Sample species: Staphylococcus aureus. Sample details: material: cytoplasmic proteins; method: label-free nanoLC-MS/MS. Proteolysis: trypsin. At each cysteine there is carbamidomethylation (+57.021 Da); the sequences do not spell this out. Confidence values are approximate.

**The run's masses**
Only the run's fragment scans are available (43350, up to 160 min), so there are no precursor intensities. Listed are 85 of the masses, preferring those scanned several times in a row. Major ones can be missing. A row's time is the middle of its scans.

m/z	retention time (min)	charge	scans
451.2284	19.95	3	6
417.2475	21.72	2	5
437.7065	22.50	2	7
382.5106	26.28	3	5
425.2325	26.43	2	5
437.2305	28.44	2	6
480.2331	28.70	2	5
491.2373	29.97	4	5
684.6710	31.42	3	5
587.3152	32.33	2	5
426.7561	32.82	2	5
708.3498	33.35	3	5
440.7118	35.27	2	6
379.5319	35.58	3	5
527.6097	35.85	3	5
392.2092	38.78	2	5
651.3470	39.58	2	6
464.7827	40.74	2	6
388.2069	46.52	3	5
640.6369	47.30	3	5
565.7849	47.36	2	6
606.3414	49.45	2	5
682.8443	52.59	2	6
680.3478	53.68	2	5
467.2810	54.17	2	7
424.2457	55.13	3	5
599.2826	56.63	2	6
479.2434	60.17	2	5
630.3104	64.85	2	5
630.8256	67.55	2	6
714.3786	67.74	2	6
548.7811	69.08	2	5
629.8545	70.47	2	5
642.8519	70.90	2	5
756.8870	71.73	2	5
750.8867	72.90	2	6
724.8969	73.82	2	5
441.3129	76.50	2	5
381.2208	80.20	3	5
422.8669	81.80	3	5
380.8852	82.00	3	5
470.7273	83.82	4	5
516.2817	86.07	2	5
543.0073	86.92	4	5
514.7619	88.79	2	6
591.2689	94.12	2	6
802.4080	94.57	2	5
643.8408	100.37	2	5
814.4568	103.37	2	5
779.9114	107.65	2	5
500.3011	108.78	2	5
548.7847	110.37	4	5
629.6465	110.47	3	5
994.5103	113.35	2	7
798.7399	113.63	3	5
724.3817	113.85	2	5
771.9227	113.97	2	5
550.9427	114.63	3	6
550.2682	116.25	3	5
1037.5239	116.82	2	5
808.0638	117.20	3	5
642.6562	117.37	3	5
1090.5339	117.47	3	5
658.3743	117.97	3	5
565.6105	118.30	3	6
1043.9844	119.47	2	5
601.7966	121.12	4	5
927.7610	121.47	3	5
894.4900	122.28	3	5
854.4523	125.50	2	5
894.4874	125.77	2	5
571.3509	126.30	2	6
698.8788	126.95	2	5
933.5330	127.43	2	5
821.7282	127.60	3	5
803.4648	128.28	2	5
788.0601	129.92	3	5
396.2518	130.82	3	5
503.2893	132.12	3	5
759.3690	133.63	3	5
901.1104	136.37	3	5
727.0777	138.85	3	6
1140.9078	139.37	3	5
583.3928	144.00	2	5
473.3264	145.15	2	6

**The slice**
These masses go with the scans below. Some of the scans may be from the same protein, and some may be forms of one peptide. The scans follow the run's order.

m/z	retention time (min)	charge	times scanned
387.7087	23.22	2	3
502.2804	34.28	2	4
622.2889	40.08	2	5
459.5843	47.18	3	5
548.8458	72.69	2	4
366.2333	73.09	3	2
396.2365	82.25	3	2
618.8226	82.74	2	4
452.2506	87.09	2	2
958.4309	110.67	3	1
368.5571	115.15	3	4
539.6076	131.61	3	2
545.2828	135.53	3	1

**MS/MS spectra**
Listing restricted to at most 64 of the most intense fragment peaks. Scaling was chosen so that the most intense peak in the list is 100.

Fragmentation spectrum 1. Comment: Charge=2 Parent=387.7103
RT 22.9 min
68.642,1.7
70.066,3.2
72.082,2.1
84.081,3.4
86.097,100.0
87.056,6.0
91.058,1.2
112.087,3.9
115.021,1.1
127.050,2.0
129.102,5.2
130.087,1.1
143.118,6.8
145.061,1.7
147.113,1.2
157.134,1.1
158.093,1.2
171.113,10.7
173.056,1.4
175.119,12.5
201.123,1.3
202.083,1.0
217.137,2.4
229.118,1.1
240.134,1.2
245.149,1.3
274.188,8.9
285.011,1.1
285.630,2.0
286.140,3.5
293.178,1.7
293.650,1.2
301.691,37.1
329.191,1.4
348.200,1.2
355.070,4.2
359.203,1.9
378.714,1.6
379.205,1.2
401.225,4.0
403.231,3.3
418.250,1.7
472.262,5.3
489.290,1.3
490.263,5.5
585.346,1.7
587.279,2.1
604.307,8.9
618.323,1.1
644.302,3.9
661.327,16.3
Matched peaks: y1 +R = 175.119, y2 +V = 274.188, y3 +E = 403.231, y4 +S = 490.263, y5 +N = 604.307, y6 +G = 661.327, b2 +LG = 171.113, y1-NH3 = 158.093, y5-NH3 = 587.279, y5-H2O^2+ = 293.650, y6-NH3 = 644.302, a2 = 143.118, internal EV-CO = 201.123, internal NS = 202.083, internal EV = 229.118, imm(V) = 72.082, imm(L/I) = 86.097, imm(N) = 87.056, imm(R-NH3) = 112.087
Suggested sequence: LGNSEVR
Probability: 99%
Runners-up: none found

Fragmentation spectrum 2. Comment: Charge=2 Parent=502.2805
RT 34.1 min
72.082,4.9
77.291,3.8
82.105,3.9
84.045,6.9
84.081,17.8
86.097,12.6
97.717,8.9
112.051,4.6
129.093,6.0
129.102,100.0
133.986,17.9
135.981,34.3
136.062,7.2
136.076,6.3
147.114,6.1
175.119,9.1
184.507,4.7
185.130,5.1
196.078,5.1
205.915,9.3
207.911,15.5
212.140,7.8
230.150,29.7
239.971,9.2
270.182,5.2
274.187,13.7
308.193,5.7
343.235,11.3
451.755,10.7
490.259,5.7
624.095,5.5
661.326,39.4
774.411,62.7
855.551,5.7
Relative to scan 1, this peptide measures about 229.14 Da heavier. Shared peaks include that scan's y1, y2, y4 and y6.
Matched peaks: y1 +R = 175.119, y2 +V = 274.187, y4 +SE = 490.259, y6 +GN = 661.326, y7 +L = 774.411, y8^2+ +K = 451.755, b2 +TK = 230.150, b3 +L = 343.235, b2-H2O = 212.140, imm(V) = 72.082, imm(E-H2O) = 84.045, imm(K-NH3) = 84.081, imm(L/I) = 86.097
Suggested sequence: TKLGNSEVR
Probability: 99%
Runners-up: none found

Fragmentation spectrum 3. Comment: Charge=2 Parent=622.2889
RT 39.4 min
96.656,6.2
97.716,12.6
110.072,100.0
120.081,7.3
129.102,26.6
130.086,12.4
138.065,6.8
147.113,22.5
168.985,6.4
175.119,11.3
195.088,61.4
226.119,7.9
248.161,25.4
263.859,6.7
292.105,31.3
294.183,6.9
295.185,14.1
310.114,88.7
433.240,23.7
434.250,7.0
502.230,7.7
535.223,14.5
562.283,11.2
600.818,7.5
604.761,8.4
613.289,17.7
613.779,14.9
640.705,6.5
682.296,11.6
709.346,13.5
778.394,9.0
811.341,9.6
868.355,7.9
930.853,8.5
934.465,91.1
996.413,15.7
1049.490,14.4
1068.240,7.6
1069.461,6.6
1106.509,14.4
Matched peaks: y1 +K = 147.113, y2 +T = 248.161, y4 +GQ = 433.240, y5 +E = 562.283, y6 +F = 709.346, y8 +PQ = 934.465, y9 +D = 1049.490, y10 +G = 1106.509, b2 +HG = 195.088, b3 +D = 310.114, b5 +PQ = 535.223, b6 +F = 682.296, b7 +E = 811.341, b8 +G = 868.355, b9 +Q = 996.413, y1-H2O = 129.102, y1-NH3 = 130.086, b3-H2O = 292.105, parent-H2O^2+ = 613.289, parent-NH3^2+ = 613.779, internal PQ = 226.119, internal PQFE = 502.230, imm(H) = 110.072, imm(F) = 120.081
Suggested sequence: HGDPQFEGQTK
Probability: 99%
Runners-up: none found

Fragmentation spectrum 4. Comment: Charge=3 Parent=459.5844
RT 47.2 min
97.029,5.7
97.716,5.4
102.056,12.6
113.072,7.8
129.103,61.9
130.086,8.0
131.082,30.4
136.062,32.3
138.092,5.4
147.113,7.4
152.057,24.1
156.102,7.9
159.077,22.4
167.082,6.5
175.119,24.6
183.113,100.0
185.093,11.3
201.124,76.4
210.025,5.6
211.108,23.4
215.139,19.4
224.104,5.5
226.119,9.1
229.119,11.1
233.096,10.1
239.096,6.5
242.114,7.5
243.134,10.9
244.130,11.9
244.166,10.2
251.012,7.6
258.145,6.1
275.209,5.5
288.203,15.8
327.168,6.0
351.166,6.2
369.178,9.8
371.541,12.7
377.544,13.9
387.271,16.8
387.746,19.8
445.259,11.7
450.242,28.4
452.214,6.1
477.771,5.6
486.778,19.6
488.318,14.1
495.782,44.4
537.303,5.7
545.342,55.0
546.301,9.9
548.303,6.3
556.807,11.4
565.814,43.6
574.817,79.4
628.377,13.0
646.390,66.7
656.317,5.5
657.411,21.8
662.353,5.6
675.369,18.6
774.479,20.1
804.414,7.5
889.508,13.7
Matched peaks: y1 +R = 175.119, y2 +I = 288.203, y3 +V = 387.271, y4 +T = 488.318, y5 +G = 545.342, y6 +T = 646.390, y7 +K = 774.479, y7^2+ = 387.746, y8 +D = 889.508, y8^2+ = 445.259, y9^2+ +T = 495.782, y10^2+ +T = 546.301, y11^2+ +G = 574.817, b2 +EV = 229.119, y6-H2O = 628.377, y9-H2O^2+ = 486.778, y10-H2O^2+ = 537.303, y11-H2O^2+ = 565.814, b2-H2O = 211.108, b4-H2O = 369.178, a1 = 102.056, a2 = 201.124, a3 = 258.145, internal GT-CO = 131.082, internal GT = 159.077, internal DK = 244.130
Suggested sequence: EVGTTDKTGTVIR
Probability: 99%
Runners-up: none found

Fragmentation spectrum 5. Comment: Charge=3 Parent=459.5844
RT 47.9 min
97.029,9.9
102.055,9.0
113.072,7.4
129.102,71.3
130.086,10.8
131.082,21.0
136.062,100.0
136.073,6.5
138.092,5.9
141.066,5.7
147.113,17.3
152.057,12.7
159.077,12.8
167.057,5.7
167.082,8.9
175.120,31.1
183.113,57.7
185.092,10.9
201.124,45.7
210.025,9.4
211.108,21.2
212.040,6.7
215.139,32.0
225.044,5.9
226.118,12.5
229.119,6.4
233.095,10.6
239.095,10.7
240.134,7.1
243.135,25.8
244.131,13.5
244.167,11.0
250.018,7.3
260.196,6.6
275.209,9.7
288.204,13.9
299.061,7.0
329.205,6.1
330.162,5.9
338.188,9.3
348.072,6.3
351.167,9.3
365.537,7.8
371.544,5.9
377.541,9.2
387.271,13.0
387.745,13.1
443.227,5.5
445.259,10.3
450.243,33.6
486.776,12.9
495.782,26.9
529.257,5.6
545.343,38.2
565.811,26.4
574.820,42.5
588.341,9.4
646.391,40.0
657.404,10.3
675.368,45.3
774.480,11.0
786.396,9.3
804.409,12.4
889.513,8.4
Same precursor as scan 4. Shared peaks include scan 4's y5, y6, y7, y7^2+, y8, y8^2+, y9^2+ and y11^2+.
Matched peaks: y1 +R = 175.120, y2 +I = 288.204, y3 +V = 387.271, y5 +GT = 545.343, y6 +T = 646.391, y7 +K = 774.480, y7^2+ = 387.745, y8 +D = 889.513, y8^2+ = 445.259, y9^2+ +T = 495.782, y11^2+ +GT = 574.820, b2 +EV = 229.119, y9-H2O^2+ = 486.776, y11-H2O^2+ = 565.811, b2-H2O = 211.108, a1 = 102.055, a2 = 201.124
Suggested sequence: EVGTTDKTGTVIR
Probability: 99%
Runners-up: none found

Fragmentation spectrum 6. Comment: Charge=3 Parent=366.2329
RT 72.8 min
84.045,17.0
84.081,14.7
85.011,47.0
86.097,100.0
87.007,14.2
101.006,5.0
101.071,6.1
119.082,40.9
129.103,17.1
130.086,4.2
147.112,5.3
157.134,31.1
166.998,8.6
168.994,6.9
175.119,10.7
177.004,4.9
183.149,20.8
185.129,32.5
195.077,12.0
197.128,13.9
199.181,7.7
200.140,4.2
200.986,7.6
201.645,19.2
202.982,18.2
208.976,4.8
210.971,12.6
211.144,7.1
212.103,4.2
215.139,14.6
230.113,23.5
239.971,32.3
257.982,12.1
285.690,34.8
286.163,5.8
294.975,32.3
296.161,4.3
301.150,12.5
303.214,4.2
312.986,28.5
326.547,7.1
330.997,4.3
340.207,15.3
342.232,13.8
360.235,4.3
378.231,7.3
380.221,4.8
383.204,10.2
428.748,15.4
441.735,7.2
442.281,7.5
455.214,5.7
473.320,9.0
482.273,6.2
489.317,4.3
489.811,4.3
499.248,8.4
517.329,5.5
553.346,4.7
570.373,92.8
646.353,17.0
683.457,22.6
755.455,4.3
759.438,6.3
Matched peaks: y1 +K = 147.112, y3 +RG = 360.235, y4 +L = 473.320, y5 +P = 570.373, y5^2+ = 285.690, y6 +L = 683.457, y6^2+ = 342.232, b2 +TQ = 230.113, b3 +A = 301.150, y1-H2O = 129.103, y1-NH3 = 130.086, y5-NH3 = 553.346, y9-NH3^2+ = 489.811, b2-H2O = 212.103, imm(Q-NH3) = 84.045, imm(K-NH3) = 84.081, imm(L/I) = 86.097, imm(Q) = 101.071
Suggested sequence: TQAILPLRGK
Probability: 99%
Runners-up: none found

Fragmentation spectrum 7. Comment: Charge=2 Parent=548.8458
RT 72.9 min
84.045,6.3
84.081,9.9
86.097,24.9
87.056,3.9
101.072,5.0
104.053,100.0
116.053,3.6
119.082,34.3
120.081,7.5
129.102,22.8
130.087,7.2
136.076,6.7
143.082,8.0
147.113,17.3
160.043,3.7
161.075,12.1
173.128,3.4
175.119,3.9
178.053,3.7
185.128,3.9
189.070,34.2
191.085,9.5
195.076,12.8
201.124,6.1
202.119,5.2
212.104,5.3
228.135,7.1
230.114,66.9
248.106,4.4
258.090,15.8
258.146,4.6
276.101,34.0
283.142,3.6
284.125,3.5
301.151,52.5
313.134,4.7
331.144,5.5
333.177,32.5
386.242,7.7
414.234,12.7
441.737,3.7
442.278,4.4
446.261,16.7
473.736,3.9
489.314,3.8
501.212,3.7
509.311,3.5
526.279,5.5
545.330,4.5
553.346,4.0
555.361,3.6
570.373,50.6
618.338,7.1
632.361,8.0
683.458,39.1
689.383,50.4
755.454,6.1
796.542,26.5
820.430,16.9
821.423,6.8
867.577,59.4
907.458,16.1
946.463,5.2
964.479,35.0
The same neutral mass as scan 6, at another charge and at about the same time. Recurring here: that scan's b2, b3, y1, y5 and y6.
Matched peaks: y1 +K = 147.113, y5 = 570.373, y6 +L = 683.458, y7 +I = 796.542, y8 +A = 867.577, b2 +TQ = 230.114, b3 +A = 301.151, b4 +I = 414.234, y1-H2O = 129.102, y1-NH3 = 130.087, y5-NH3 = 553.346, b2-H2O = 212.104, b3-H2O = 283.142, b3-NH3 = 284.125, b5-H2O = 509.311, a2 = 202.119, a4 = 386.242, imm(Q-NH3) = 84.045, imm(K-NH3) = 84.081, imm(L/I) = 86.097, imm(Q) = 101.072
Suggested sequence: TQAILPLRGK
Probability: 99%
Runners-up: none found
Probably mixed in: MGSMGSVIGEK (2+, m/z 548.26): b2 = 189.070, b3 = 276.101, y3 = 333.177, y4 = 446.261, y5 = 545.330, y6 = 632.361, y7 = 689.383, y8 = 820.430, y9 = 907.458, y10 = 964.479

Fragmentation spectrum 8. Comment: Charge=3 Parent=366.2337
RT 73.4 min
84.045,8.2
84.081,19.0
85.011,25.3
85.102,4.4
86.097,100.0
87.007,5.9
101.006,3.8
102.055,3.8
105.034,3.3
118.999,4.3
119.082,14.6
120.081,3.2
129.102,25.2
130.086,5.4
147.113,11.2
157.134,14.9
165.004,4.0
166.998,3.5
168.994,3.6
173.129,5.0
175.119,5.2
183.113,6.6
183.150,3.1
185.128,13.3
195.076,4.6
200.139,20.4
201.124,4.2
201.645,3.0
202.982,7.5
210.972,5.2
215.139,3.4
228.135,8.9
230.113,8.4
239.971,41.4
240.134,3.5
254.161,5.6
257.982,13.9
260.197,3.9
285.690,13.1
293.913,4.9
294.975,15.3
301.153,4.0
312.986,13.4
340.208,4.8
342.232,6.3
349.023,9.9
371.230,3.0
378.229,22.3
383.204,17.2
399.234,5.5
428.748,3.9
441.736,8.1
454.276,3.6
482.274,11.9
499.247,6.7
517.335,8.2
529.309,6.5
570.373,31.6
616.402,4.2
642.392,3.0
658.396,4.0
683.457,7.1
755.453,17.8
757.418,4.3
Same neutral mass as scan 7, at another charge. Shared peaks include that scan's b2, b3, y1, y5 and y6.
Matched peaks: y1 +K = 147.113, y5 = 570.373, y5^2+ = 285.690, y6 +L = 683.457, y6^2+ = 342.232, b2 +TQ = 230.113, b3 +A = 301.153, y1-H2O = 129.102, y1-NH3 = 130.086, imm(Q-NH3) = 84.045, imm(K-NH3) = 84.081, imm(L/I) = 86.097
Suggested sequence: TQAILPLRGK
Probability: 99%
Runners-up: none found
Probably mixed in: RPEVVEKIK (3+, m/z 366.56): b2 = 254.161, y2 = 260.197, b3 = 383.204, b4 = 482.274, y4 = 517.335, y5 = 616.402

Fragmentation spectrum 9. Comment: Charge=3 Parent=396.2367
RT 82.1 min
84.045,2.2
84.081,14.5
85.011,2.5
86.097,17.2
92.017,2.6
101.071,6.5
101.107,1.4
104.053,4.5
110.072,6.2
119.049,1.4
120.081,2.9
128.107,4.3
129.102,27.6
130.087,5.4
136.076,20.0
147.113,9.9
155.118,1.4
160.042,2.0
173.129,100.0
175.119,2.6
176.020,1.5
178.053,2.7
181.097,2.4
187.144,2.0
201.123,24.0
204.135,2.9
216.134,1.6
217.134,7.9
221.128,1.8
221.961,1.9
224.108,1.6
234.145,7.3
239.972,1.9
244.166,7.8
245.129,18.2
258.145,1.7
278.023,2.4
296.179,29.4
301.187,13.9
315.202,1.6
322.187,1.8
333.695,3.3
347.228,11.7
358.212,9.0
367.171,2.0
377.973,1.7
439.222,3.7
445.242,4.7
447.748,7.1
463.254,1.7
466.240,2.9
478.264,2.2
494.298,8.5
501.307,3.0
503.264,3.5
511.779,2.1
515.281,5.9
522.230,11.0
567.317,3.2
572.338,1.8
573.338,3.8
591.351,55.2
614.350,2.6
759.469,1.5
Matched peaks: y1 +K = 147.113, y2 +G = 204.135, y3 +P = 301.187, y5 +SL = 501.307, y6 +A = 572.338, b2 +KS = 216.134, b5 +ALD = 515.281, b5^2+ = 258.145, b6 +V = 614.350, y1-H2O = 129.102, y1-NH3 = 130.087, b11-NH3^2+ = 511.779, a1 = 101.107, imm(K-NH3) = 84.081, imm(L/I) = 86.097, y6 isotope = 573.338
Suggested sequence: KSALDVASLPGK picked at isotope +1
Probability: 80%
Runners-up: none found

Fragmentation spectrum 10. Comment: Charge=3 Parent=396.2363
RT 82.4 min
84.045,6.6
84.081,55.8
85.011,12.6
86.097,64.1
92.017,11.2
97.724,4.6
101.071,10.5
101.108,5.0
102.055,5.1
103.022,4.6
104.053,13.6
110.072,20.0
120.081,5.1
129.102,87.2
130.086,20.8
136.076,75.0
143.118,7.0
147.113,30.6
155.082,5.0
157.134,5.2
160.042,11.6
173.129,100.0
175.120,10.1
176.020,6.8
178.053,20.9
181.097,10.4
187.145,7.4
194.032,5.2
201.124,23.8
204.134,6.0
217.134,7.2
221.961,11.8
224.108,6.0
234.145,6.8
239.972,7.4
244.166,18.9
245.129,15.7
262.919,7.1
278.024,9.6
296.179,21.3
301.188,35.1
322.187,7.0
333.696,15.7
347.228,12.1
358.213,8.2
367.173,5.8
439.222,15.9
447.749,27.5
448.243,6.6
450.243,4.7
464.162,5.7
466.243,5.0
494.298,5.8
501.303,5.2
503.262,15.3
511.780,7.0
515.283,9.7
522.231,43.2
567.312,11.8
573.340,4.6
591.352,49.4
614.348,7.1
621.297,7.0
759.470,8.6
Matched peaks: y1 +K = 147.113, y2 +G = 204.134, y3 +P = 301.188, y5 +SL = 501.303, b5 = 515.283, b6 +V = 614.348, y1-H2O = 129.102, y1-NH3 = 130.086, b11-NH3^2+ = 511.780, a1 = 101.108, imm(K-NH3) = 84.081, imm(L/I) = 86.097
Suggested sequence: KSALDVASLPGK picked at isotope +1
Probability: 80%
Runners-up: none found

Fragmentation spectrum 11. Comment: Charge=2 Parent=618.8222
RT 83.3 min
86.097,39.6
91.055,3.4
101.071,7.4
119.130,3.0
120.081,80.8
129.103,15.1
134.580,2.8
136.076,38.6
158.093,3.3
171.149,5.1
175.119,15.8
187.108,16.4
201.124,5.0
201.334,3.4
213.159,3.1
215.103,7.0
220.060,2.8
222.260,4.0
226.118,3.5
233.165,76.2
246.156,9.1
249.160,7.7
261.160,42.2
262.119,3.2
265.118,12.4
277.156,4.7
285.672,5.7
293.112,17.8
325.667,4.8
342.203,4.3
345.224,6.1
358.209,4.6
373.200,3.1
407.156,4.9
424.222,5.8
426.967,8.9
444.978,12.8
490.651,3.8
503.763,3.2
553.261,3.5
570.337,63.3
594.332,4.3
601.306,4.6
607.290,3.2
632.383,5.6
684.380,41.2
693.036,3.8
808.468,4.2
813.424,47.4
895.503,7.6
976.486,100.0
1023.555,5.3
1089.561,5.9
Matched peaks: y1 +R = 175.119, y2 +A = 246.156, y3 +V = 345.224, y5 +PQ = 570.337, y5^2+ = 285.672, y6 +N = 684.380, y7 +E = 813.424, y8 +Y = 976.486, y9 +L = 1089.561, b2 +FL = 261.160, b3 +Y = 424.222, b4 +E = 553.261, y1-NH3 = 158.093, y5-NH3^2+ = 277.156, a2 = 233.165, internal PQ = 226.118, internal YE-CO = 265.118, internal YE = 293.112, internal YEN = 407.156, imm(L/I) = 86.097, imm(Q) = 101.071, imm(F) = 120.081, imm(Y) = 136.076
Suggested sequence: FLYENPQVAR
Probability: 99%
Runners-up: none found

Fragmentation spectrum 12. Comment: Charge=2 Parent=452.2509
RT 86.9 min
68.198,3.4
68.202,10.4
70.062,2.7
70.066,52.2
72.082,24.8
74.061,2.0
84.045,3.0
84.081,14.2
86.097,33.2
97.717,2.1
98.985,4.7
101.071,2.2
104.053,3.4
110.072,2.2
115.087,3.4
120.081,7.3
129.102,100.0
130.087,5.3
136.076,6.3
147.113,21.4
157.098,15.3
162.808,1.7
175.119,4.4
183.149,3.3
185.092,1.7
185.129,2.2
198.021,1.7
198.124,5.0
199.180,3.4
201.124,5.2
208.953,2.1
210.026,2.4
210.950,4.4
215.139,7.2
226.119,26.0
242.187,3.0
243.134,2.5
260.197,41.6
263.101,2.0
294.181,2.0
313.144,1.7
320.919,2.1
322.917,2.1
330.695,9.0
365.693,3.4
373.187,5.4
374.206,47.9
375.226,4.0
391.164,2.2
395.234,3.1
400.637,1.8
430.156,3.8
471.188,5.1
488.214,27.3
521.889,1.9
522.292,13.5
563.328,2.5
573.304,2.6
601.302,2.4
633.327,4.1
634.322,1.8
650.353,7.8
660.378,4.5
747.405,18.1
Matched peaks: y1 +K = 147.113, y2 +L = 260.197, y3 +D = 375.226, y4 +F = 522.292, y5 +Q = 650.353, y6 +P = 747.405, y6^2+ = 374.206, b2 +GV = 157.098, y1-NH3 = 130.087, y2-H2O = 242.187, y5-NH3 = 633.327, y6-NH3^2+ = 365.693, a2 = 129.102, internal PQ-CO = 198.124, internal PQ = 226.119, internal FD = 263.101, internal PQF = 373.187, internal QFD = 391.164, internal PQFD = 488.214, internal PQFDL = 601.302, imm(P) = 70.066, imm(V) = 72.082, imm(Q-NH3) = 84.045, imm(K-NH3) = 84.081, imm(L/I) = 86.097, imm(Q) = 101.071, imm(F) = 120.081
Suggested sequence: GVPQFDLK
Probability: 99%
Runners-up: none found

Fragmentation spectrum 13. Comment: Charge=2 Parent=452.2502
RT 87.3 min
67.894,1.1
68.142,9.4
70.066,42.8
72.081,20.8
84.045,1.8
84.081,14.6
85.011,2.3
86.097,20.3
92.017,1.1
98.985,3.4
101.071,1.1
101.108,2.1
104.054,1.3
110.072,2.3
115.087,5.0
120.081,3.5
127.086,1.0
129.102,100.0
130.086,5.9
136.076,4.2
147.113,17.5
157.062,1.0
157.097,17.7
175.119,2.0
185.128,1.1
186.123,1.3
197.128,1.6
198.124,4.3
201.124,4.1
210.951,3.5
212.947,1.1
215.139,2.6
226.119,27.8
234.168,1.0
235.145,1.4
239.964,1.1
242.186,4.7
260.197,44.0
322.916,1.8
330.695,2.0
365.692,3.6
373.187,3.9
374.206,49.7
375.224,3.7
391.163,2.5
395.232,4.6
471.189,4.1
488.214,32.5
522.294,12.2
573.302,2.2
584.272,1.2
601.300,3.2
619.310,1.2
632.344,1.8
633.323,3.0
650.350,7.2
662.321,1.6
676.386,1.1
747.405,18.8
The same precursor as scan 12 and at about the same time. Shared peaks include scan 12's b2, y1, y2, y3, y4, y5, y6 and y6^2+.
Matched peaks: y1 +K = 147.113, y2 +L = 260.197, y3 +D = 375.224, y4 +F = 522.294, y5 +Q = 650.350, y6 +P = 747.405, y6^2+ = 374.206, b2 +GV = 157.097, y1-NH3 = 130.086, y2-H2O = 242.186, y5-H2O = 632.344, y5-NH3 = 633.323, y6-NH3^2+ = 365.692, a2 = 129.102, internal VP = 197.128, internal PQ-CO = 198.124, internal PQ = 226.119, internal PQF = 373.187, internal QFD = 391.163, internal PQFD = 488.214, internal PQFDL = 601.300, imm(P) = 70.066, imm(V) = 72.081, imm(Q-NH3) = 84.045, imm(K-NH3) = 84.081, imm(L/I) = 86.097, imm(Q) = 101.071, imm(K) = 101.108, imm(F) = 120.081
Suggested sequence: GVPQFDLK
Probability: 99%
Runners-up: none found

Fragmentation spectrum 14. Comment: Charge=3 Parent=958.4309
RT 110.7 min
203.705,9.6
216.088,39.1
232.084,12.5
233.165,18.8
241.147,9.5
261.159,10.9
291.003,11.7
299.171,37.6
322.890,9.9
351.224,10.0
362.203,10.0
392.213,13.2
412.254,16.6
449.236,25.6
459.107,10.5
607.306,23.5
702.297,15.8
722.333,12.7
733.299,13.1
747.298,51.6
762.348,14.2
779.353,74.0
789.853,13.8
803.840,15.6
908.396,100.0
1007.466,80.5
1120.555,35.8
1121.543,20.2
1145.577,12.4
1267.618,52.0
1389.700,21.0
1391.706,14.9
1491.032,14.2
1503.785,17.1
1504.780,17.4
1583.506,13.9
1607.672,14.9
Matched peaks: y4 = 392.213, y5 +G = 449.236, y7 +SA = 607.306, y8 +D = 722.333, y9 +G = 779.353, y10 +E = 908.396, y11 +V = 1007.466, y12 +L = 1120.555, y13 +F = 1267.618, b7 = 762.348, b13^2+ = 747.298, b14^2+ +I = 803.840, internal IF-CO = 233.165, internal IF = 261.159
Suggested sequence: LADCSSKSPEECEIFLVEGDSAGGSTK
Probability: 90%
Runners-up: none found

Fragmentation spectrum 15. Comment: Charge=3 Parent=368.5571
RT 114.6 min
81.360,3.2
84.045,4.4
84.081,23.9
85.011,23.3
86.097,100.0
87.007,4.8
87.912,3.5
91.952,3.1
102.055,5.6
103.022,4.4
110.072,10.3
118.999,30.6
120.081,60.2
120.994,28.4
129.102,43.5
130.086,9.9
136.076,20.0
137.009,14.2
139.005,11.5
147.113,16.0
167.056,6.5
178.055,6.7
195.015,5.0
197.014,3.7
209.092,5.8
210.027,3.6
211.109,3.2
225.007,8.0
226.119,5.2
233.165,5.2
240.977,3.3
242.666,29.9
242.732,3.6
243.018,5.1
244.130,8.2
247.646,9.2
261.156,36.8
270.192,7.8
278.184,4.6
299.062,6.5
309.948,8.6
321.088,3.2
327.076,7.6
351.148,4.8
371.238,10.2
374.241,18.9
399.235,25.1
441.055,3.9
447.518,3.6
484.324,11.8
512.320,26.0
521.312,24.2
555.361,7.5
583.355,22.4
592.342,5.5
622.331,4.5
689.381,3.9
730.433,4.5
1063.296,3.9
Matched peaks: y1 +K = 147.113, y2 +N = 261.156, y3 +L = 374.241, y4 +F = 521.312, y5 +A = 592.342, b2 +IR = 270.192, b3 +E = 399.235, b4 +L = 512.320, b5 +A = 583.355, b6 +F = 730.433, y1-H2O = 129.102, y1-NH3 = 130.086, y2-NH3 = 244.130, a3 = 371.238, a4 = 484.324, a5 = 555.361, imm(E-H2O) = 84.045, imm(K-NH3) = 84.081, imm(L/I) = 86.097, imm(E) = 102.055, imm(F) = 120.081
Suggested sequence: IRELAFLNK
Probability: 99%
Runners-up: none found

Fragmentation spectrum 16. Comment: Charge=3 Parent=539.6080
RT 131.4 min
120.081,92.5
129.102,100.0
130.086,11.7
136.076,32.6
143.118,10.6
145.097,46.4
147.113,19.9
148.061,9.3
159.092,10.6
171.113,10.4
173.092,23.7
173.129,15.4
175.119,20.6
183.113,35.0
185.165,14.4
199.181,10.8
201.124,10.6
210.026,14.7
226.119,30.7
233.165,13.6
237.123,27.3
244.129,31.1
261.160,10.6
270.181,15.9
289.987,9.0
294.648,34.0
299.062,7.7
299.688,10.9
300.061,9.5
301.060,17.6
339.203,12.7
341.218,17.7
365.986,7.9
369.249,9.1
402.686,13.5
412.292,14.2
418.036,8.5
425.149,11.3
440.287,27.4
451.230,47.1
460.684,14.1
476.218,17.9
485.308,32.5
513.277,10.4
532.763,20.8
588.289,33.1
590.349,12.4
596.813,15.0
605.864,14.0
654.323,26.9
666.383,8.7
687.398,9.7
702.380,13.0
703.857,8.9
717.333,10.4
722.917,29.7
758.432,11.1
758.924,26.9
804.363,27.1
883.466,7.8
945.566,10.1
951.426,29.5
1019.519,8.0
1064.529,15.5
Matched peaks: y1 +R = 175.119, y3 +FE = 451.230, y3^2+ = 226.119, y4 +H = 588.289, y4^2+ = 294.648, y5 +E = 717.333, y6 +S = 804.363, y6^2+ = 402.686, y7 +F = 951.426, y7^2+ = 476.218, y8^2+ +L = 532.763, y9^2+ +K = 596.813, y10^2+ +D = 654.323, y11^2+ +V = 703.857, b6 = 666.383, a2 = 183.113, imm(F) = 120.081
Suggested sequence: (-17.03)-QVVDKLFSEHFER
Probability: 99%
Runners-up: none found

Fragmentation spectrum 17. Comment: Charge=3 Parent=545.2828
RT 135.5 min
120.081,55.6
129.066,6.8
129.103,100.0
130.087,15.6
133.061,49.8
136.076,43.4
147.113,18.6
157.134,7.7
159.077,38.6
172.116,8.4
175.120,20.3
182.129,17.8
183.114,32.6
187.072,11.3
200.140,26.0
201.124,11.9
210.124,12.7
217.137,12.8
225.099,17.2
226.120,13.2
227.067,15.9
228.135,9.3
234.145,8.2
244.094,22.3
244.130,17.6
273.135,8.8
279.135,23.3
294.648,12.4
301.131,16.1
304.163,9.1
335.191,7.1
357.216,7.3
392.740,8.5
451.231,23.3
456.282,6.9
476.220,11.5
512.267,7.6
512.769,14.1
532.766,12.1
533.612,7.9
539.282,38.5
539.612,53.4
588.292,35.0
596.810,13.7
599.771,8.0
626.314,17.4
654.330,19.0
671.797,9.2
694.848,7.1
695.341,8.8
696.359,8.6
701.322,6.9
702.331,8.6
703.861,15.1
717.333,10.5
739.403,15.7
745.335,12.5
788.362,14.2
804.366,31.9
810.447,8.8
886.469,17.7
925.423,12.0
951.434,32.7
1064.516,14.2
Relative to scan 16, the neutral mass is about 17.02 Da heavier. The peaks in common include that scan's y5, y6, y7, y7^2+, y8^2+, y9^2+, y10^2+ and y11^2+.
Matched peaks: y1 +R = 175.120, y2 +E = 304.163, y3 +F = 451.231, y3^2+ = 226.120, y4 +H = 588.292, y4^2+ = 294.648, y5 +E = 717.333, y6 +S = 804.366, y7 +F = 951.434, y7^2+ = 476.220, y8 +L = 1064.516, y8^2+ = 532.766, y9^2+ +K = 596.810, y10^2+ +D = 654.330, y11^2+ +V = 703.861, b2 +QV = 228.135, y11-H2O^2+ = 694.848, y11-NH3^2+ = 695.341, b2-H2O = 210.124, a2 = 200.140, parent-H2O^3+ = 539.282, parent-NH3^3+ = 539.612, internal DK = 244.130, internal DKL = 357.216, internal VDKL = 456.282, imm(F) = 120.081
Suggested sequence: QVVDKLFSEHFER
Probability: 99%
Runners-up: none found

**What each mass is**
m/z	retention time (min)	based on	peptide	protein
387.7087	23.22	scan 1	LGNSEVR	gyrB
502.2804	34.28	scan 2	TKLGNSEVR	gyrB
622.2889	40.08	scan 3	HGDPQFEGQTK	gyrB
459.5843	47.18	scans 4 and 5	EVGTTDKTGTVIR	gyrB
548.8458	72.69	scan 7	TQAILPLRGK	gyrB
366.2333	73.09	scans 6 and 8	TQAILPLRGK	gyrB
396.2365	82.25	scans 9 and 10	KSALDVASLPGK picked at isotope +1 (uncertain)	gyrB, if the peptide is right
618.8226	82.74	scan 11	FLYENPQVAR	gyrB
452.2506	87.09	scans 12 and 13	GVPQFDLK	gyrB
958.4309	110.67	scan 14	LADCSSKSPEECEIFLVEGDSAGGSTK	gyrB
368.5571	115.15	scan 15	IRELAFLNK	gyrB
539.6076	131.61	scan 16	(-17.03)-QVVDKLFSEHFER	gyrB
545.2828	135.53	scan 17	QVVDKLFSEHFER	gyrB

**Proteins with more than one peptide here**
- Scans 1, 2, 3, 4, 5, 6, 7, 8, 11, 12, 13, 14, 15, 16 and 17: 10 peptides of DNA gyrase subunit B (gyrB, P0A0K8). These scans cover residues 156-176, 199-207, 338-380, 418-444 and 451-460 of its 644 residues. Scans 9 and 10 may belong here too.